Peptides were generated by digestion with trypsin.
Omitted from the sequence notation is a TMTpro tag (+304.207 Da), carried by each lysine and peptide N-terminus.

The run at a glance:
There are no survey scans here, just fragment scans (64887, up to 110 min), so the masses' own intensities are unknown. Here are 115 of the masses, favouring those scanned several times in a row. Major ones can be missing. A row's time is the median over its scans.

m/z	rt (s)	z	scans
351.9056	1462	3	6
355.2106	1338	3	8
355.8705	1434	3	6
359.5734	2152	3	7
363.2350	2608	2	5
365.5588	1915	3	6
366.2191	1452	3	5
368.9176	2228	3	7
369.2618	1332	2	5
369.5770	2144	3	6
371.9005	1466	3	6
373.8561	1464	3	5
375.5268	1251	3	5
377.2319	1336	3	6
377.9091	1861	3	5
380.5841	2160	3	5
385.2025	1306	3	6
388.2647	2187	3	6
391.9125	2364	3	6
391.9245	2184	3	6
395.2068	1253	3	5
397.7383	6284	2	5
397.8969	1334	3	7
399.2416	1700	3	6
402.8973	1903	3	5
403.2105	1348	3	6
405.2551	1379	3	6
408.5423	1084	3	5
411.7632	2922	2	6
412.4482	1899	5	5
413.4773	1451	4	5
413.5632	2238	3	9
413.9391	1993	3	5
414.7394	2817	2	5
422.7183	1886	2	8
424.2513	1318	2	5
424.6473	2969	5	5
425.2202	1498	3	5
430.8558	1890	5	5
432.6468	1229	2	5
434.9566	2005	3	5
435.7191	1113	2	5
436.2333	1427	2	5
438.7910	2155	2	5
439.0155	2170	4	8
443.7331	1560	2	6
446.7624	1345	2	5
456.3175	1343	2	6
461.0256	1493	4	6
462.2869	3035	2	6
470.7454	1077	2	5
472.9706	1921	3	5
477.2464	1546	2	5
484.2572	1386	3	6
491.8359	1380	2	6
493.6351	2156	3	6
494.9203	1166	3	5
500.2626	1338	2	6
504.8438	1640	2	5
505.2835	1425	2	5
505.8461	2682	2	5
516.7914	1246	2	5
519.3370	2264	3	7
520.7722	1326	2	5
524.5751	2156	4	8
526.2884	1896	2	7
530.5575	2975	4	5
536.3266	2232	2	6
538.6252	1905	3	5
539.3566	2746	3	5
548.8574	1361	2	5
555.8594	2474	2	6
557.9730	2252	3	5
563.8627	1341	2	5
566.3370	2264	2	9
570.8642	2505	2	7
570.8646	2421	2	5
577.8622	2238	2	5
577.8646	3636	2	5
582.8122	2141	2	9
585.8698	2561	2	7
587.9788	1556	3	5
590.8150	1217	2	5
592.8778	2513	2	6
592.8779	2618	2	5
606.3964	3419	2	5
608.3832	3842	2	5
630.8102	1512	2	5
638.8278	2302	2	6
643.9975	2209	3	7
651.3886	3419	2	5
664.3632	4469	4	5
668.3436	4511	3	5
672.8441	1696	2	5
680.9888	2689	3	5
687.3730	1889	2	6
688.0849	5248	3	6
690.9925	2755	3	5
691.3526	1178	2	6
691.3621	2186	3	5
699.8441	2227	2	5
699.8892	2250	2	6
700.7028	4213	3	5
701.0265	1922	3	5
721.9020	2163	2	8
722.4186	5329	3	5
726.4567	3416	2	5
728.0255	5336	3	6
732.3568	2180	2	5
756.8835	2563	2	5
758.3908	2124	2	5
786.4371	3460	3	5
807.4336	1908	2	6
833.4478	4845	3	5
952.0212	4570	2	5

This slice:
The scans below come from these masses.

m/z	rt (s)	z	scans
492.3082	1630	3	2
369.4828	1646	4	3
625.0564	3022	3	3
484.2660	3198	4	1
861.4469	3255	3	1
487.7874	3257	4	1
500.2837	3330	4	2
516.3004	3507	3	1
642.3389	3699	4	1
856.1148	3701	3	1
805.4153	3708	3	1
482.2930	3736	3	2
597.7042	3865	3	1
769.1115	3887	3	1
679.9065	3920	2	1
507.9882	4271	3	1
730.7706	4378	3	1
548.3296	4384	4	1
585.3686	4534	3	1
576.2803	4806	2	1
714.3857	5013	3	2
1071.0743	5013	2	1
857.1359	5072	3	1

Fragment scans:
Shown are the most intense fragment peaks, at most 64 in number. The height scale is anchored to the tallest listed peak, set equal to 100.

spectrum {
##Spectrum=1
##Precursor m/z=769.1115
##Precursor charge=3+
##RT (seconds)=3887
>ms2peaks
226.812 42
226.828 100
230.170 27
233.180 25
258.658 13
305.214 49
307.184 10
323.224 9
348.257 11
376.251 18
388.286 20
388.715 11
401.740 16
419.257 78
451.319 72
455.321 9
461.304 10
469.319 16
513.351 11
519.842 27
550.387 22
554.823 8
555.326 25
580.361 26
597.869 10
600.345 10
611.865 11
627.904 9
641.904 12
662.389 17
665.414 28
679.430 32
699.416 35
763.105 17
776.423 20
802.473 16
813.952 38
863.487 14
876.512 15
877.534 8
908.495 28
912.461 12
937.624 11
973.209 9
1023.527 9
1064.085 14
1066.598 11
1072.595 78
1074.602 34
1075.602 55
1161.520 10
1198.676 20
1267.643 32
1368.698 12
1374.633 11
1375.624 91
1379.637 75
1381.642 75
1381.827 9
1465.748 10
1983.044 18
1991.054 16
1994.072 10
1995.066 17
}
Fragment ions:
451.32 y1
580.36 y2
679.43 y3
908.50 y5
1023.53 y6
1267.64 y8
1368.70 y9
937.62 b3
469.32 b3^2+
519.84 b4^2+
641.90 b6^2+
699.42 b7^2+
813.95 b9^2+
863.49 b10^2+
763.11 precursor-H2O^3+
305.21 whole tag
Possible identities:
1. SLKTPFDNDVEK: 0.99
Looks chimeric with: NPPYFEGM[+15.9949]ALKPEAVHDVK (4+, m/z 768.42): y2 550.39, y3 665.41, b4 776.42, y4 802.47, y8 1198.68

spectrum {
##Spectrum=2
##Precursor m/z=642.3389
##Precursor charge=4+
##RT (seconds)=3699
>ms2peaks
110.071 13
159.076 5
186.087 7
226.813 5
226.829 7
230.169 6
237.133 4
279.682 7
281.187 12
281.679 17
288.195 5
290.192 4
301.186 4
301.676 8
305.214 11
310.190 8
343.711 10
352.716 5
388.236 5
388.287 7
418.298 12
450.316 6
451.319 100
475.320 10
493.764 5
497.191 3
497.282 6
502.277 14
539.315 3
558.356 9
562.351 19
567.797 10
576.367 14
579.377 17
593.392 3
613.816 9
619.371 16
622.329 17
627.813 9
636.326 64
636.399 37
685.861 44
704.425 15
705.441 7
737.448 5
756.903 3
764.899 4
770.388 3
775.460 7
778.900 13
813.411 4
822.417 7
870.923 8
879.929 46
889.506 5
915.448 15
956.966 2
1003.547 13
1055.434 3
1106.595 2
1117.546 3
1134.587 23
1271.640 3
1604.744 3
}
Fragment ions:
451.32 y1
579.38 y2
290.19 y2^2+
636.40 y3
737.45 y4
418.30 b1
475.32 b2
576.37 b3
704.43 b4
775.46 b5
889.51 b6
1003.55 b7
1134.59 b8
1271.64 b9
636.33 b9^2+
685.86 b10^2+
778.90 b11^2+
822.42 b12^2+
879.93 b13^2+
915.45 b14^2+
562.35 y2-NH3
281.68 y2-NH3^2+
619.37 y3-NH3
310.19 y3-NH3^2+
558.36 b3-H2O
627.81 b9-NH3^2+
770.39 b11-NH3^2+
813.41 b12-H2O^2+
870.92 b13-H2O^2+
956.97 b15-H2O^2+
1106.60 a8
159.08 GT internal
186.09 AN internal
237.13 HV internal
497.19 NNMH internal
110.07 immonium H
305.21 whole tag
Possible identities:
1. LGTQANNMHVWSDATGQK: 0.99

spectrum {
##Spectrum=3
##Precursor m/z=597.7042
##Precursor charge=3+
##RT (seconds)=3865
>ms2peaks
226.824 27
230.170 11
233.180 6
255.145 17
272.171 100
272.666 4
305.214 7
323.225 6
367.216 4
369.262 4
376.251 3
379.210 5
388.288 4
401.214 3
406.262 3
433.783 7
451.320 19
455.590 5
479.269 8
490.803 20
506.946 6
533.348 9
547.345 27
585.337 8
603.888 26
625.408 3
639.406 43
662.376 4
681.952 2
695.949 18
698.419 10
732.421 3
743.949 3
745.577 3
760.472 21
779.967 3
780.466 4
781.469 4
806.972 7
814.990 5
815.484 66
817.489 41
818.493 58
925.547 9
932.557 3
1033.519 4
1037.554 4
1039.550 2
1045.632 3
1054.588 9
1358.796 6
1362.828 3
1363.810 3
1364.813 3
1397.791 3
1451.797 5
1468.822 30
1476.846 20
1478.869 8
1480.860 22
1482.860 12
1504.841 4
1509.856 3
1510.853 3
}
Fragment ions:
272.17 y2
401.21 y3
585.34 y5
698.42 y6
925.55 y8
1054.59 y9
369.26 b1^2+
433.78 b2^2+
490.80 b3^2+
547.35 b4^2+
603.89 b5^2+
639.41 b6^2+
695.95 b7^2+
760.47 b8^2+
255.15 y2-NH3
1037.55 y9-NH3
305.21 whole tag
Possible identities:
1. KENILALEPR: 0.99

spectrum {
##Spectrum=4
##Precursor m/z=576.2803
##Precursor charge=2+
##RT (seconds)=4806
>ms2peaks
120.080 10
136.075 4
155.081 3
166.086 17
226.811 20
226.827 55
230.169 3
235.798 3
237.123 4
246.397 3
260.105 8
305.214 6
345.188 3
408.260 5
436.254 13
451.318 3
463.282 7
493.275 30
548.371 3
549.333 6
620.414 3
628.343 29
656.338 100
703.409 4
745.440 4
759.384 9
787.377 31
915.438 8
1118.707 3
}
Fragment ions:
166.09 y1
237.12 y2
436.25 b1
493.28 b2
656.34 b3
787.38 b4
915.44 b5
408.26 a1
628.34 a3
759.38 a4
260.11 MQ internal
120.08 immonium F
136.08 immonium Y
305.21 whole tag
Possible identities:
1. MGYMQAF: 0.99

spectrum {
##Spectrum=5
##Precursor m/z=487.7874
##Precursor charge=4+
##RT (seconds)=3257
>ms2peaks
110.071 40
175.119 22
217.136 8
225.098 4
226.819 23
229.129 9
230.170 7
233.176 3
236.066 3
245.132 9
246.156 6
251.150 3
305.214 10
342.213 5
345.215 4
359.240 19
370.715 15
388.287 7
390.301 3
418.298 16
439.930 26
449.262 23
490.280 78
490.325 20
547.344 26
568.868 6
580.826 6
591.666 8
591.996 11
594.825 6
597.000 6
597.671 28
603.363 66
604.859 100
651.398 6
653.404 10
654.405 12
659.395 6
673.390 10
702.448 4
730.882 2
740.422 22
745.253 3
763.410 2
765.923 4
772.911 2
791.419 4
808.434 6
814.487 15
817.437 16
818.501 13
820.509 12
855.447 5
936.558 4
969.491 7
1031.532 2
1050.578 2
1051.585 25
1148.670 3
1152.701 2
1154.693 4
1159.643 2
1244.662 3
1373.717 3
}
Fragment ions:
175.12 y1
246.16 y2
359.24 y3
490.28 y4
603.36 y5
740.42 y6
370.72 y6^2+
855.45 y7
969.49 y8
765.92 y10^2+
418.30 b1
547.34 b2
490.33 b3^2+
604.86 b5^2+
673.39 b6^2+
449.26 b6^3+
229.13 y2-NH3
342.21 y3-NH3
390.30 a1
217.14 LM-CO internal
245.13 LM internal
251.15 HL internal
791.42 EKND internal
110.07 immonium H
305.21 whole tag
Possible identities:
1. LEKNDHLMLAR: 0.99

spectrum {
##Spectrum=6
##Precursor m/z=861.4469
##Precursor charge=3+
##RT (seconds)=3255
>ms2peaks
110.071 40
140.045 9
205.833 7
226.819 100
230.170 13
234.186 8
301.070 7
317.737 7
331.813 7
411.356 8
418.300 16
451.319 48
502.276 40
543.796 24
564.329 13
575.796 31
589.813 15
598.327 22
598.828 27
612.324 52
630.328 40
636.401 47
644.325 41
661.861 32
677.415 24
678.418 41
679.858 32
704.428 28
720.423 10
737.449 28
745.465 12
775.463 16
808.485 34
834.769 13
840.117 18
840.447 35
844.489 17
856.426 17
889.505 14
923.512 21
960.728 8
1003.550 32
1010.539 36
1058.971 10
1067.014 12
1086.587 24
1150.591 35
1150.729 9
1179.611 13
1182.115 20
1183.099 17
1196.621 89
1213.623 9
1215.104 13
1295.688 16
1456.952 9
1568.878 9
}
Compared with scan 2, this peptide measures about 15.99 Da heavier. Recurring here: that scan's b1, b4, b5, b6, b7, y1, y3 and y4. Moved by the same mass, divided by the ion's charge: that scan's b8 to 1150.59, b9^2+ to 644.33.
Fragment ions:
451.32 y1
636.40 y3
737.45 y4
808.49 y5
923.51 y6
1010.54 y7
1196.62 y8
1295.69 y9
418.30 b1
704.43 b4
775.46 b5
889.51 b6
1003.55 b7
1150.59 b8
644.33 b9^2+
720.42 y4-NH3
589.81 y8-H2O^2+
1086.59 b8-CH4SO
840.12 precursor-CH4SO^3+
110.07 immonium H
840.45 precursor-CH4SO^3+ 13C
Possible identities:
1. LGTQANNM[+15.9949]HVWSDATGQK: 0.99

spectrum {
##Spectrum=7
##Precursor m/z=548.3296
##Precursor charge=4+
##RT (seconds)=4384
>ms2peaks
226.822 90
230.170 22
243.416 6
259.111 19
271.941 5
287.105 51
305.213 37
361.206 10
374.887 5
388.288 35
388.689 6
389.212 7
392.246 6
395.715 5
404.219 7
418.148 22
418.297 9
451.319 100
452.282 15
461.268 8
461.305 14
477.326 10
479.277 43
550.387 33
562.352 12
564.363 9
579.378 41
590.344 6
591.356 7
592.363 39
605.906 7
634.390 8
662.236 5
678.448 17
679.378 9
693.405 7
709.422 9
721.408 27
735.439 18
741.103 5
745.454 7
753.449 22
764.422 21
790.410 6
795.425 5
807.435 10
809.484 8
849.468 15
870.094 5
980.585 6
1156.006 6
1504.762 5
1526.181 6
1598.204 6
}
Fragment ions:
451.32 y1
550.39 y2
605.91 y5^2+
392.25 b1
479.28 b2
592.36 b3
721.41 b4
849.47 b5
764.42 b8^2+
461.27 b2-H2O
564.36 a3
679.38 MKD internal
807.44 QMKD internal
305.21 whole tag
Possible identities:
1. SSLEQMKDLVK: 0.99

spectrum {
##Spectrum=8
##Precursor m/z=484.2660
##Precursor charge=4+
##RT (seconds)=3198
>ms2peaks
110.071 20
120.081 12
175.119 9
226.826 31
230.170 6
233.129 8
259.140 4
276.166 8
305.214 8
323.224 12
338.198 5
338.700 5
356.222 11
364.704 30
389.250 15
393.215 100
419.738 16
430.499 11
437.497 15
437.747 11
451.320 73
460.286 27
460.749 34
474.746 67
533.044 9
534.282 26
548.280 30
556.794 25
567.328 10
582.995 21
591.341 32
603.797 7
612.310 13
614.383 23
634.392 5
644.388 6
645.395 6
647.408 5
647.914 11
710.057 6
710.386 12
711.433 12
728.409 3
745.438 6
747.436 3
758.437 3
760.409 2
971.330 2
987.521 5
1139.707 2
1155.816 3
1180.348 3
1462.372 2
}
Fragment ions:
451.32 y1
614.38 y2
711.43 y3
356.22 y3^2+
591.34 b4
364.70 b5^2+
393.22 b6^2+
474.75 b7^2+
548.28 b8^2+
612.31 b9^2+
710.39 b5-H2O
603.80 b9-NH3^2+
110.07 immonium H
120.08 immonium F
305.21 whole tag
Possible identities:
1. GSAAHGYFQPYK: 0.99

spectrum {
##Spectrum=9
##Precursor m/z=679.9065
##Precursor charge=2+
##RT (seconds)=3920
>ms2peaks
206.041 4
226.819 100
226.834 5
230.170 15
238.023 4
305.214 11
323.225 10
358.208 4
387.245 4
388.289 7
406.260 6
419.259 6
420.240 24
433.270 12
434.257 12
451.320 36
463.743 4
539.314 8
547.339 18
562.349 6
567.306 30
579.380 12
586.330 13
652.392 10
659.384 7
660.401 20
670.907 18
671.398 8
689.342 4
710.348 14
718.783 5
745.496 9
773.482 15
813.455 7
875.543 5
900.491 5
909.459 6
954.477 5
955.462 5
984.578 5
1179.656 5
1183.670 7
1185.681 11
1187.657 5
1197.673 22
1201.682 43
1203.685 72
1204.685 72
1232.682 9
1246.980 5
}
Fragment ions:
586.33 y5
813.46 y7
433.27 b2
660.40 b4
773.48 b5
984.58 b7
358.21 y3-NH3
670.91 precursor-H2O^2+
671.40 precursor-NH3^2+
305.21 whole tag
Possible identities:
1. GALNIPNLSR: 0.90

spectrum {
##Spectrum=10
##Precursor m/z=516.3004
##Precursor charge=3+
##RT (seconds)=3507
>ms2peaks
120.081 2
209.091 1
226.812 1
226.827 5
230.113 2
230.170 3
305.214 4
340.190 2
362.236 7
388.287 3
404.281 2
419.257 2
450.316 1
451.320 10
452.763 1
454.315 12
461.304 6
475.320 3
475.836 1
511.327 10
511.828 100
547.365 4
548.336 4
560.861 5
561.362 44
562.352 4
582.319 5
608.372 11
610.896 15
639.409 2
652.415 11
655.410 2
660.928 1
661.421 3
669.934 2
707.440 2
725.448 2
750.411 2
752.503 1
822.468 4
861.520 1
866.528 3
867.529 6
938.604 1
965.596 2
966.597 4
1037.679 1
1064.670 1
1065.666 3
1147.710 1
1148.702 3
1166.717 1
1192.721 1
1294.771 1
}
Fragment ions:
451.32 y1
655.41 y3
419.26 b1
582.32 b2
750.41 b4
120.08 immonium F
305.21 whole tag
Possible identities:
1. NYPAAAGFK: 0.90

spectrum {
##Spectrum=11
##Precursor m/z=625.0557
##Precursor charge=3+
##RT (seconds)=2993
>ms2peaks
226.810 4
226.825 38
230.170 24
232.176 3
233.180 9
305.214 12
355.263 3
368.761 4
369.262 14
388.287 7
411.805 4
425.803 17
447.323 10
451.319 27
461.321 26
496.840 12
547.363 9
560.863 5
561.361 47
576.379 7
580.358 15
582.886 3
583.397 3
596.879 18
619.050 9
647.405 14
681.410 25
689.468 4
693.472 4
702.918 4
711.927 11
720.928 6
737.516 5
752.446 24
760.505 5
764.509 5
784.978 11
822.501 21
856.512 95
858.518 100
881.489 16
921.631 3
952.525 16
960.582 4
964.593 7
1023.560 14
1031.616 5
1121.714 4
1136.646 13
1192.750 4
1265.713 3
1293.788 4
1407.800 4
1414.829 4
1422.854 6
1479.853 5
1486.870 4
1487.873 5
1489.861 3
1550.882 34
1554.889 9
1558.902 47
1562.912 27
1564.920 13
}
Fragment ions:
451.32 y1
580.36 y2
681.41 y3
752.45 y4
881.49 y5
952.53 y6
1023.56 y7
1136.65 y8
737.52 b1
369.26 b1^2+
425.80 b2^2+
921.63 b3
461.32 b3^2+
496.84 b4^2+
1121.71 b5
561.36 b5^2+
1192.75 b6
596.88 b6^2+
1293.79 b7
647.41 b7^2+
1422.85 b8
711.93 b8^2+
702.92 b8-H2O^2+
619.05 precursor-H2O^3+
305.21 whole tag
Possible identities:
1. KLAAEATEK: 0.99

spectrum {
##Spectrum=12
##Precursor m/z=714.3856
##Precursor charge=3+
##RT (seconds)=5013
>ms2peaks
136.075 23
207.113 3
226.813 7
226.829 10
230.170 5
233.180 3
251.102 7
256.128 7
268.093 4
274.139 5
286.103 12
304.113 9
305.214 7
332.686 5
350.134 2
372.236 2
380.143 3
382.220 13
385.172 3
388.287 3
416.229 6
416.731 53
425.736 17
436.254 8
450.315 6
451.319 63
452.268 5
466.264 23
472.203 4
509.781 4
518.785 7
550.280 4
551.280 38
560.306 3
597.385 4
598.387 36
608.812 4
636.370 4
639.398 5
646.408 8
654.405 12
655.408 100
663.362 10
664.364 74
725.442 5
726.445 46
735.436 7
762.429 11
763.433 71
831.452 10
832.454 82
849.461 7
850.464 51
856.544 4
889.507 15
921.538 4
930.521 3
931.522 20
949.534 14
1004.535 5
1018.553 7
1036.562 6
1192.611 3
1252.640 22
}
Fragment ions:
451.32 y1
598.39 y2
655.41 y3
726.45 y4
889.51 y5
1004.54 y6
1192.61 y8
436.25 b1
551.28 b2
664.36 b3
763.43 b4
850.46 b5
949.53 b6
1036.56 b7
1252.64 b9
832.45 b5-H2O
931.52 b6-H2O
1018.55 b7-H2O
636.37 a3
735.44 a4
921.54 a6
256.13 SVS-H2O internal
274.14 SVS internal
286.10 STD-H2O internal
304.11 STD internal
350.13 DYA internal
380.14 TDY internal
136.08 immonium Y
305.21 whole tag
Possible identities:
1. MDLVSVSTDYAGFK: 0.99

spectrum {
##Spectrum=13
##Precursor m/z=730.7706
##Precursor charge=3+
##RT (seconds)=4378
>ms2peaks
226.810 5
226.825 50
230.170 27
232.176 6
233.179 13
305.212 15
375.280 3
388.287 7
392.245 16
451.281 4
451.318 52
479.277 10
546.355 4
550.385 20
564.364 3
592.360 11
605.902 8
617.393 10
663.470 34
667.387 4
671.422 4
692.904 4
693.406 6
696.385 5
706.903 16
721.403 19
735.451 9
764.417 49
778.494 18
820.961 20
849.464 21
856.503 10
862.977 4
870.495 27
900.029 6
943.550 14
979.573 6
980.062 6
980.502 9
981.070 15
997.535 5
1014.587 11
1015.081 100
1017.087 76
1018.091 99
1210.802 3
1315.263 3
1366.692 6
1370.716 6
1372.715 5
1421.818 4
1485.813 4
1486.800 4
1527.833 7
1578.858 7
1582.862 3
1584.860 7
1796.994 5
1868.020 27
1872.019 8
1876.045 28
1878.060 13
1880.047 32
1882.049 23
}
Same neutral mass as scan 7, in a different charge state and at about the same time. Shared peaks include that scan's b2, b3, b4, b5, b8^2+, y1, y2 and y5^2+.
Fragment ions:
451.32 y1
550.39 y2
663.47 y3
778.49 y4
1210.80 y5
605.90 y5^2+
671.42 y6^2+
735.45 y7^2+
900.03 y10^2+
392.25 b1
479.28 b2
592.36 b3
721.40 b4
849.46 b5
980.50 b6
706.90 b7^2+
1527.83 b8
764.42 b8^2+
820.96 b9^2+
870.50 b10^2+
451.28 a2
564.36 a3
693.41 a4
305.21 whole tag
Possible identities:
1. SSLEQMKDLVK: 0.99

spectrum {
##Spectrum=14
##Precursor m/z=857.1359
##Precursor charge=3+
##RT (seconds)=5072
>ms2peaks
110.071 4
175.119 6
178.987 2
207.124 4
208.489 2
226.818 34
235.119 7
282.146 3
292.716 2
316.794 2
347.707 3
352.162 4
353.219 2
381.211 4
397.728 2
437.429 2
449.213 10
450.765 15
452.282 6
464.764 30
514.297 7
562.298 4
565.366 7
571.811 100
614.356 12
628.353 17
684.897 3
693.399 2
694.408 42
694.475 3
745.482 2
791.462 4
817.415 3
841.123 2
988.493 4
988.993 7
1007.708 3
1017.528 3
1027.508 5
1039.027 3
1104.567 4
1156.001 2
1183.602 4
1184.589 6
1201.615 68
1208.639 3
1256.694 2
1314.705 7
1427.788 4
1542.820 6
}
Fragment ions:
175.12 y1
817.42 y7
1017.53 y9
1104.57 y10
1201.62 y11
1314.71 y12
1427.79 y13
1542.82 y14
452.28 b1
565.37 b2
694.41 b3
791.46 b4
464.76 b5^2+
514.30 b6^2+
571.81 b7^2+
628.35 b8^2+
684.90 b9^2+
1183.60 y11-H2O
1184.59 y11-NH3
207.12 PH-CO internal
235.12 PH internal
352.16 HVD internal
449.21 PHVD internal
562.30 PHVDL internal
110.07 immonium H
Possible identities:
1. FIEPHVDLIPSSLNNSVLDR: 0.99

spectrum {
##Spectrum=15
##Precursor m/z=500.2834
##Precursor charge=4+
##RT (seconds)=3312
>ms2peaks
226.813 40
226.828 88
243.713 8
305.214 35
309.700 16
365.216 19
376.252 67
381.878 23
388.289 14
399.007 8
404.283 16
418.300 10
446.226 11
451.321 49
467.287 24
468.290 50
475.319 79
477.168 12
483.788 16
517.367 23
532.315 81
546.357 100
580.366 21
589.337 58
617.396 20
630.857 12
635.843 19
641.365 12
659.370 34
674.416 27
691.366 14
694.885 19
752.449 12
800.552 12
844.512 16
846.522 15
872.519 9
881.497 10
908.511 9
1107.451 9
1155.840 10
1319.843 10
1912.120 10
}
Fragment ions:
483.79 y5^2+
532.32 y6^2+
589.34 y7^2+
691.37 y9^2+
376.25 b1
475.32 b2
546.36 b3
617.40 b4
674.42 b5
659.37 y9-CH4SO^2+
305.21 whole tag
Possible identities:
1. AVAAGM[+15.9949]NPMDLKR: 0.99

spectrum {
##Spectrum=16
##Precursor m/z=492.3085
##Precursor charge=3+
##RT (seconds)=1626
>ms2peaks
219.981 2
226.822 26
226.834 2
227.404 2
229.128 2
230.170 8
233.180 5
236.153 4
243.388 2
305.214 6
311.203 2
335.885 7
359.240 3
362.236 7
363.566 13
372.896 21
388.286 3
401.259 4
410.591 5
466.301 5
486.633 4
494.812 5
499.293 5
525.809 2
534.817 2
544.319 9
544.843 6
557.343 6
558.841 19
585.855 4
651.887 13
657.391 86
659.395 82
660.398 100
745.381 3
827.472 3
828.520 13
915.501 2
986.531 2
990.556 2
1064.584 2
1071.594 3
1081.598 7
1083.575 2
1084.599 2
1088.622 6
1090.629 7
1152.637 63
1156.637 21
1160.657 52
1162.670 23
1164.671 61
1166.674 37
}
Fragment ions:
359.24 y3
544.32 y5
557.34 y7^2+
362.24 b1
499.29 b2
466.30 b3^2+
494.81 b4^2+
558.84 b5^2+
229.13 y2-NH3
486.63 precursor-NH3^3+
305.21 whole tag
Possible identities:
1. GHKGQLAR: 0.90

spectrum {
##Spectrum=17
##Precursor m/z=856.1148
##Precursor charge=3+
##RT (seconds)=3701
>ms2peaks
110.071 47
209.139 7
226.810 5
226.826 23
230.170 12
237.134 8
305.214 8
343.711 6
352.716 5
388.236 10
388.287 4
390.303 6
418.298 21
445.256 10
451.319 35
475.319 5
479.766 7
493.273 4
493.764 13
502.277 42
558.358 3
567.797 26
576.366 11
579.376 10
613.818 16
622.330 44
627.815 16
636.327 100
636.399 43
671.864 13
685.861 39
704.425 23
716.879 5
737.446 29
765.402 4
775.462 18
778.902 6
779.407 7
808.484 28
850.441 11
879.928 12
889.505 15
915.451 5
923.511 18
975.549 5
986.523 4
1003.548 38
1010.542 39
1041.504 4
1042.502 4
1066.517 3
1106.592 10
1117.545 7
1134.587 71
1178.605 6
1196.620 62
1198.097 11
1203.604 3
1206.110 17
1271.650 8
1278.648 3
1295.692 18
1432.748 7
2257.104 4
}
The same neutral mass as scan 2, in a different charge state and at about the same time. Recurring here: scan 2's b10^2+, b11^2+, b13^2+, b14^2+, y1, y2, y3 and y4.
Fragment ions:
451.32 y1
579.38 y2
636.40 y3
737.45 y4
808.48 y5
923.51 y6
1010.54 y7
1196.62 y8
1295.69 y9
1432.75 y10
716.88 y10^2+
418.30 b1
475.32 b2
576.37 b3
704.43 b4
775.46 b5
889.51 b6
1003.55 b7
1134.59 b8
1271.65 b9
636.33 b9^2+
685.86 b10^2+
778.90 b11^2+
879.93 b13^2+
915.45 b14^2+
1178.61 y8-H2O
1066.52 y17-NH3^2+
558.36 b3-H2O
986.52 b7-NH3
627.82 b9-NH3^2+
390.30 a1
975.55 a7
1106.59 a8
850.44 precursor-NH3^3+
209.14 HV-CO internal
237.13 HV internal
110.07 immonium H
305.21 whole tag
779.41 b11^2+ 13C
Possible identities:
1. LGTQANNMHVWSDATGQK: 0.99

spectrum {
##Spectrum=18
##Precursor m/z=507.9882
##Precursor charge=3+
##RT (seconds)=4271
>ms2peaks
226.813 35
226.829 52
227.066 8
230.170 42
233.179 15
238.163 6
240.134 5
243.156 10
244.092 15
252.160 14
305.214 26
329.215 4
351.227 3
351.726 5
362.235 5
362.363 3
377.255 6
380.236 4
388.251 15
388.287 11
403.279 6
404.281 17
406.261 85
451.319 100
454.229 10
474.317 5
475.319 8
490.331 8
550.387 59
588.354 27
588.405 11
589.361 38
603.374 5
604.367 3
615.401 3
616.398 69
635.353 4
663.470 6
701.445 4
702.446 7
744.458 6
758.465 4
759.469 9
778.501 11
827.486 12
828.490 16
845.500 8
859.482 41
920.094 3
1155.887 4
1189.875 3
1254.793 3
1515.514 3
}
Fragment ions:
451.32 y1
550.39 y2
663.47 y3
778.50 y4
406.26 b1
616.40 b3
744.46 b4
859.48 b5
475.32 a2
588.41 a3
244.09 QD internal
454.23 PIQD internal
305.21 whole tag
Possible identities:
1. TPIQDLVK: 0.99

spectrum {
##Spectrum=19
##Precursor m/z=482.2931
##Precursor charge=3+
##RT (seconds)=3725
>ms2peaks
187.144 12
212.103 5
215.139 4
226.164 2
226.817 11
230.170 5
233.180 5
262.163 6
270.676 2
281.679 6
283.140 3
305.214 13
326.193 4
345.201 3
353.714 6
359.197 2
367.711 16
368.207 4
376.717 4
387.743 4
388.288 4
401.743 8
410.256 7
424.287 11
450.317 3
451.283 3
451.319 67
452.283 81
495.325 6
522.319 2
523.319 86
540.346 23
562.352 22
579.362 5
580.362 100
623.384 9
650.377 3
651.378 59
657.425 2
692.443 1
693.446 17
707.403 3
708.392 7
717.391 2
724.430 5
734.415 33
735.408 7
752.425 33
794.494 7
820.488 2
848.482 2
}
Fragment ions:
451.32 y1
226.16 y1^2+
580.36 y2
693.45 y3
794.49 y4
452.28 b1
523.32 b2
651.38 b3
752.43 b4
562.35 y2-H2O
281.68 y2-H2O^2+
734.42 b4-H2O
848.48 b5-NH3
424.29 a1
495.33 a2
623.38 a3
724.43 a4
187.14 TL-CO internal
215.14 TL internal
305.21 whole tag
Possible identities:
1. FAQTLEK: 0.99

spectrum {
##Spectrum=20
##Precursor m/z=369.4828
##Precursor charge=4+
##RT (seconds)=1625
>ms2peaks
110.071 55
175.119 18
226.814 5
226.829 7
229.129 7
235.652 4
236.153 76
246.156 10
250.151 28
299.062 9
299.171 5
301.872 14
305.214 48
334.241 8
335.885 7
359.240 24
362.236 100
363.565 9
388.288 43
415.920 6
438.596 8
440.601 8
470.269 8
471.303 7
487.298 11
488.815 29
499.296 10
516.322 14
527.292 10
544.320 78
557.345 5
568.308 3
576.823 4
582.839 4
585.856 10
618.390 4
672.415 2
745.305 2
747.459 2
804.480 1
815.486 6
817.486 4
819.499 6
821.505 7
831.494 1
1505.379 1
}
The same neutral mass as scan 16, at another charge and at about the same time. Shared peaks include scan 16's b1, b2, y3, y5 and y7^2+.
Fragment ions:
175.12 y1
246.16 y2
359.24 y3
487.30 y4
544.32 y5
488.82 y6^2+
557.35 y7^2+
362.24 b1
499.30 b2
250.15 b2^2+
229.13 y2-NH3
470.27 y4-NH3
527.29 y5-NH3
334.24 a1
471.30 a2
299.17 GQL internal
618.39 KGQ internal
110.07 immonium H
305.21 whole tag
Possible identities:
1. GHKGQLAR: 0.99

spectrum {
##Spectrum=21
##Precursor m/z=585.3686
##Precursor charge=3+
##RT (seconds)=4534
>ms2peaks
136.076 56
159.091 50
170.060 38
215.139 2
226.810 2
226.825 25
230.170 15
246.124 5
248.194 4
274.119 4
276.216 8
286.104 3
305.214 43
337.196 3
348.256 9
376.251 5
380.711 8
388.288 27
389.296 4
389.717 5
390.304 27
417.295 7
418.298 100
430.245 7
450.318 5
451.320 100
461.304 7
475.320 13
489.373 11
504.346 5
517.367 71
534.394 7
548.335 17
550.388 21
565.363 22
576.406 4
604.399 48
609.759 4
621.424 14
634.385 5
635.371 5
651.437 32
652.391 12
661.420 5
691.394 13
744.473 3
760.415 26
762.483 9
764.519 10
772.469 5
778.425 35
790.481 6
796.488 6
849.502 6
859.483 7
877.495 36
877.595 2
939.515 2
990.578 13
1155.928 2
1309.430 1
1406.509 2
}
Fragment ions:
451.32 y1
550.39 y2
651.44 y3
764.52 y4
877.60 y5
376.25 b1
475.32 b2
691.39 b4
778.43 b5
877.50 b6
990.58 b7
760.42 b5-H2O
859.48 b6-H2O
348.26 a1
849.50 a6
305.21 whole tag
Possible identities:
1. AVTDSVLITVK: 0.99

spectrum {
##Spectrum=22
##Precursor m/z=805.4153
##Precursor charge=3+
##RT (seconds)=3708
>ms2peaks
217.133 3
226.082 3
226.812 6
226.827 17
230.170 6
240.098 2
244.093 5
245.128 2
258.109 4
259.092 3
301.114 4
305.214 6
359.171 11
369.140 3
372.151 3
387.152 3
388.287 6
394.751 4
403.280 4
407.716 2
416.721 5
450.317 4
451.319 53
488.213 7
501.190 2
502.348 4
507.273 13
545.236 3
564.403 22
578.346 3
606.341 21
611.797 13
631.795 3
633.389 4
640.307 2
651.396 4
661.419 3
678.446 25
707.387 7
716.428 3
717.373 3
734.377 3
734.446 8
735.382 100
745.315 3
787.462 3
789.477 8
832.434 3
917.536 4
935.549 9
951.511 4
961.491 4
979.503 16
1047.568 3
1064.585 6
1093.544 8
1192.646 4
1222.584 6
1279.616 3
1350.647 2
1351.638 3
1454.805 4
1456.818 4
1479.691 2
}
Fragment ions:
451.32 y1
564.40 y2
678.45 y3
935.55 y5
1064.59 y6
1192.65 y8
507.27 b2
606.34 b3
735.38 b4
832.43 b5
979.50 b6
1093.54 b7
1222.58 b8
1279.62 b9
1350.65 b10
1479.69 b11
661.42 y3-NH3
789.48 y4-NH3
917.54 y5-H2O
1047.57 y6-NH3
717.37 b4-H2O
961.49 b6-H2O
578.35 a3
707.39 a4
951.51 a6
217.13 PF-CO internal
226.08 NE-H2O internal
240.10 EQ-H2O internal
244.09 NE internal
245.13 PF internal
258.11 EQ internal
259.09 EE internal
301.11 NEG internal
359.17 PFN internal
369.14 EEQ-H2O internal
372.15 EQN internal
387.15 EEQ internal
488.21 EPFN internal
501.19 EEQN internal
545.24 PFNEG internal
305.21 whole tag
Possible identities:
1. SDVEPFNEGAEEQNLK: 0.99

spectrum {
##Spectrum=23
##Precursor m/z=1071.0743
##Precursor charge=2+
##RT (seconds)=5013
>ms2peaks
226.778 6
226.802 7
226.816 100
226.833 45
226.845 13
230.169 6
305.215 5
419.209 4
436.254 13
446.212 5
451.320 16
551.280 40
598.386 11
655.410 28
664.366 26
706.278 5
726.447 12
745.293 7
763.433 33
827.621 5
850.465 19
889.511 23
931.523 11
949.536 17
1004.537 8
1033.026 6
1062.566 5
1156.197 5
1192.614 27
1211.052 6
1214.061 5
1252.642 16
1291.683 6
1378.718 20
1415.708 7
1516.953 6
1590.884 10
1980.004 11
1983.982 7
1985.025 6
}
Same neutral mass as scan 12, at another charge and at about the same time. Shared peaks include scan 12's b9, y1, y2, y3, y4, y5, y6 and y8.
Fragment ions:
451.32 y1
598.39 y2
655.41 y3
726.45 y4
889.51 y5
1004.54 y6
1192.61 y8
1291.68 y9
1378.72 y10
1590.88 y12
436.25 b1
551.28 b2
664.37 b3
763.43 b4
850.47 b5
949.54 b6
1252.64 b9
1415.71 b10
931.52 b6-H2O
1062.57 precursor-NH3^2+
305.22 whole tag
Possible identities:
1. MDLVSVSTDYAGFK: 0.99

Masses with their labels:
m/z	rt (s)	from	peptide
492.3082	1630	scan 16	GHKGQLAR
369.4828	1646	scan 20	GHKGQLAR
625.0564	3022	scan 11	KLAAEATEK
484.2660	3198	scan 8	GSAAHGYFQPYK
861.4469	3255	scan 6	LGTQANNM[+15.9949]HVWSDATGQK
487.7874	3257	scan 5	LEKNDHLMLAR
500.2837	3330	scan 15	AVAAGM[+15.9949]NPMDLKR
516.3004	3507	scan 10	NYPAAAGFK
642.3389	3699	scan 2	LGTQANNMHVWSDATGQK
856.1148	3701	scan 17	LGTQANNMHVWSDATGQK
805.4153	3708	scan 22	SDVEPFNEGAEEQNLK
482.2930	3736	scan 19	FAQTLEK
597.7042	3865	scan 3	KENILALEPR
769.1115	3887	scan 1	SLKTPFDNDVEK
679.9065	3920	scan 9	GALNIPNLSR
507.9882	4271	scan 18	TPIQDLVK
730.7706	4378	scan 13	SSLEQMKDLVK
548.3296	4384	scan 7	SSLEQMKDLVK
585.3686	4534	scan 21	AVTDSVLITVK
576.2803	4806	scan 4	MGYMQAF
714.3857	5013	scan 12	MDLVSVSTDYAGFK
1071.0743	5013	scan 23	MDLVSVSTDYAGFK
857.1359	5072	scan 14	FIEPHVDLIPSSLNNSVLDR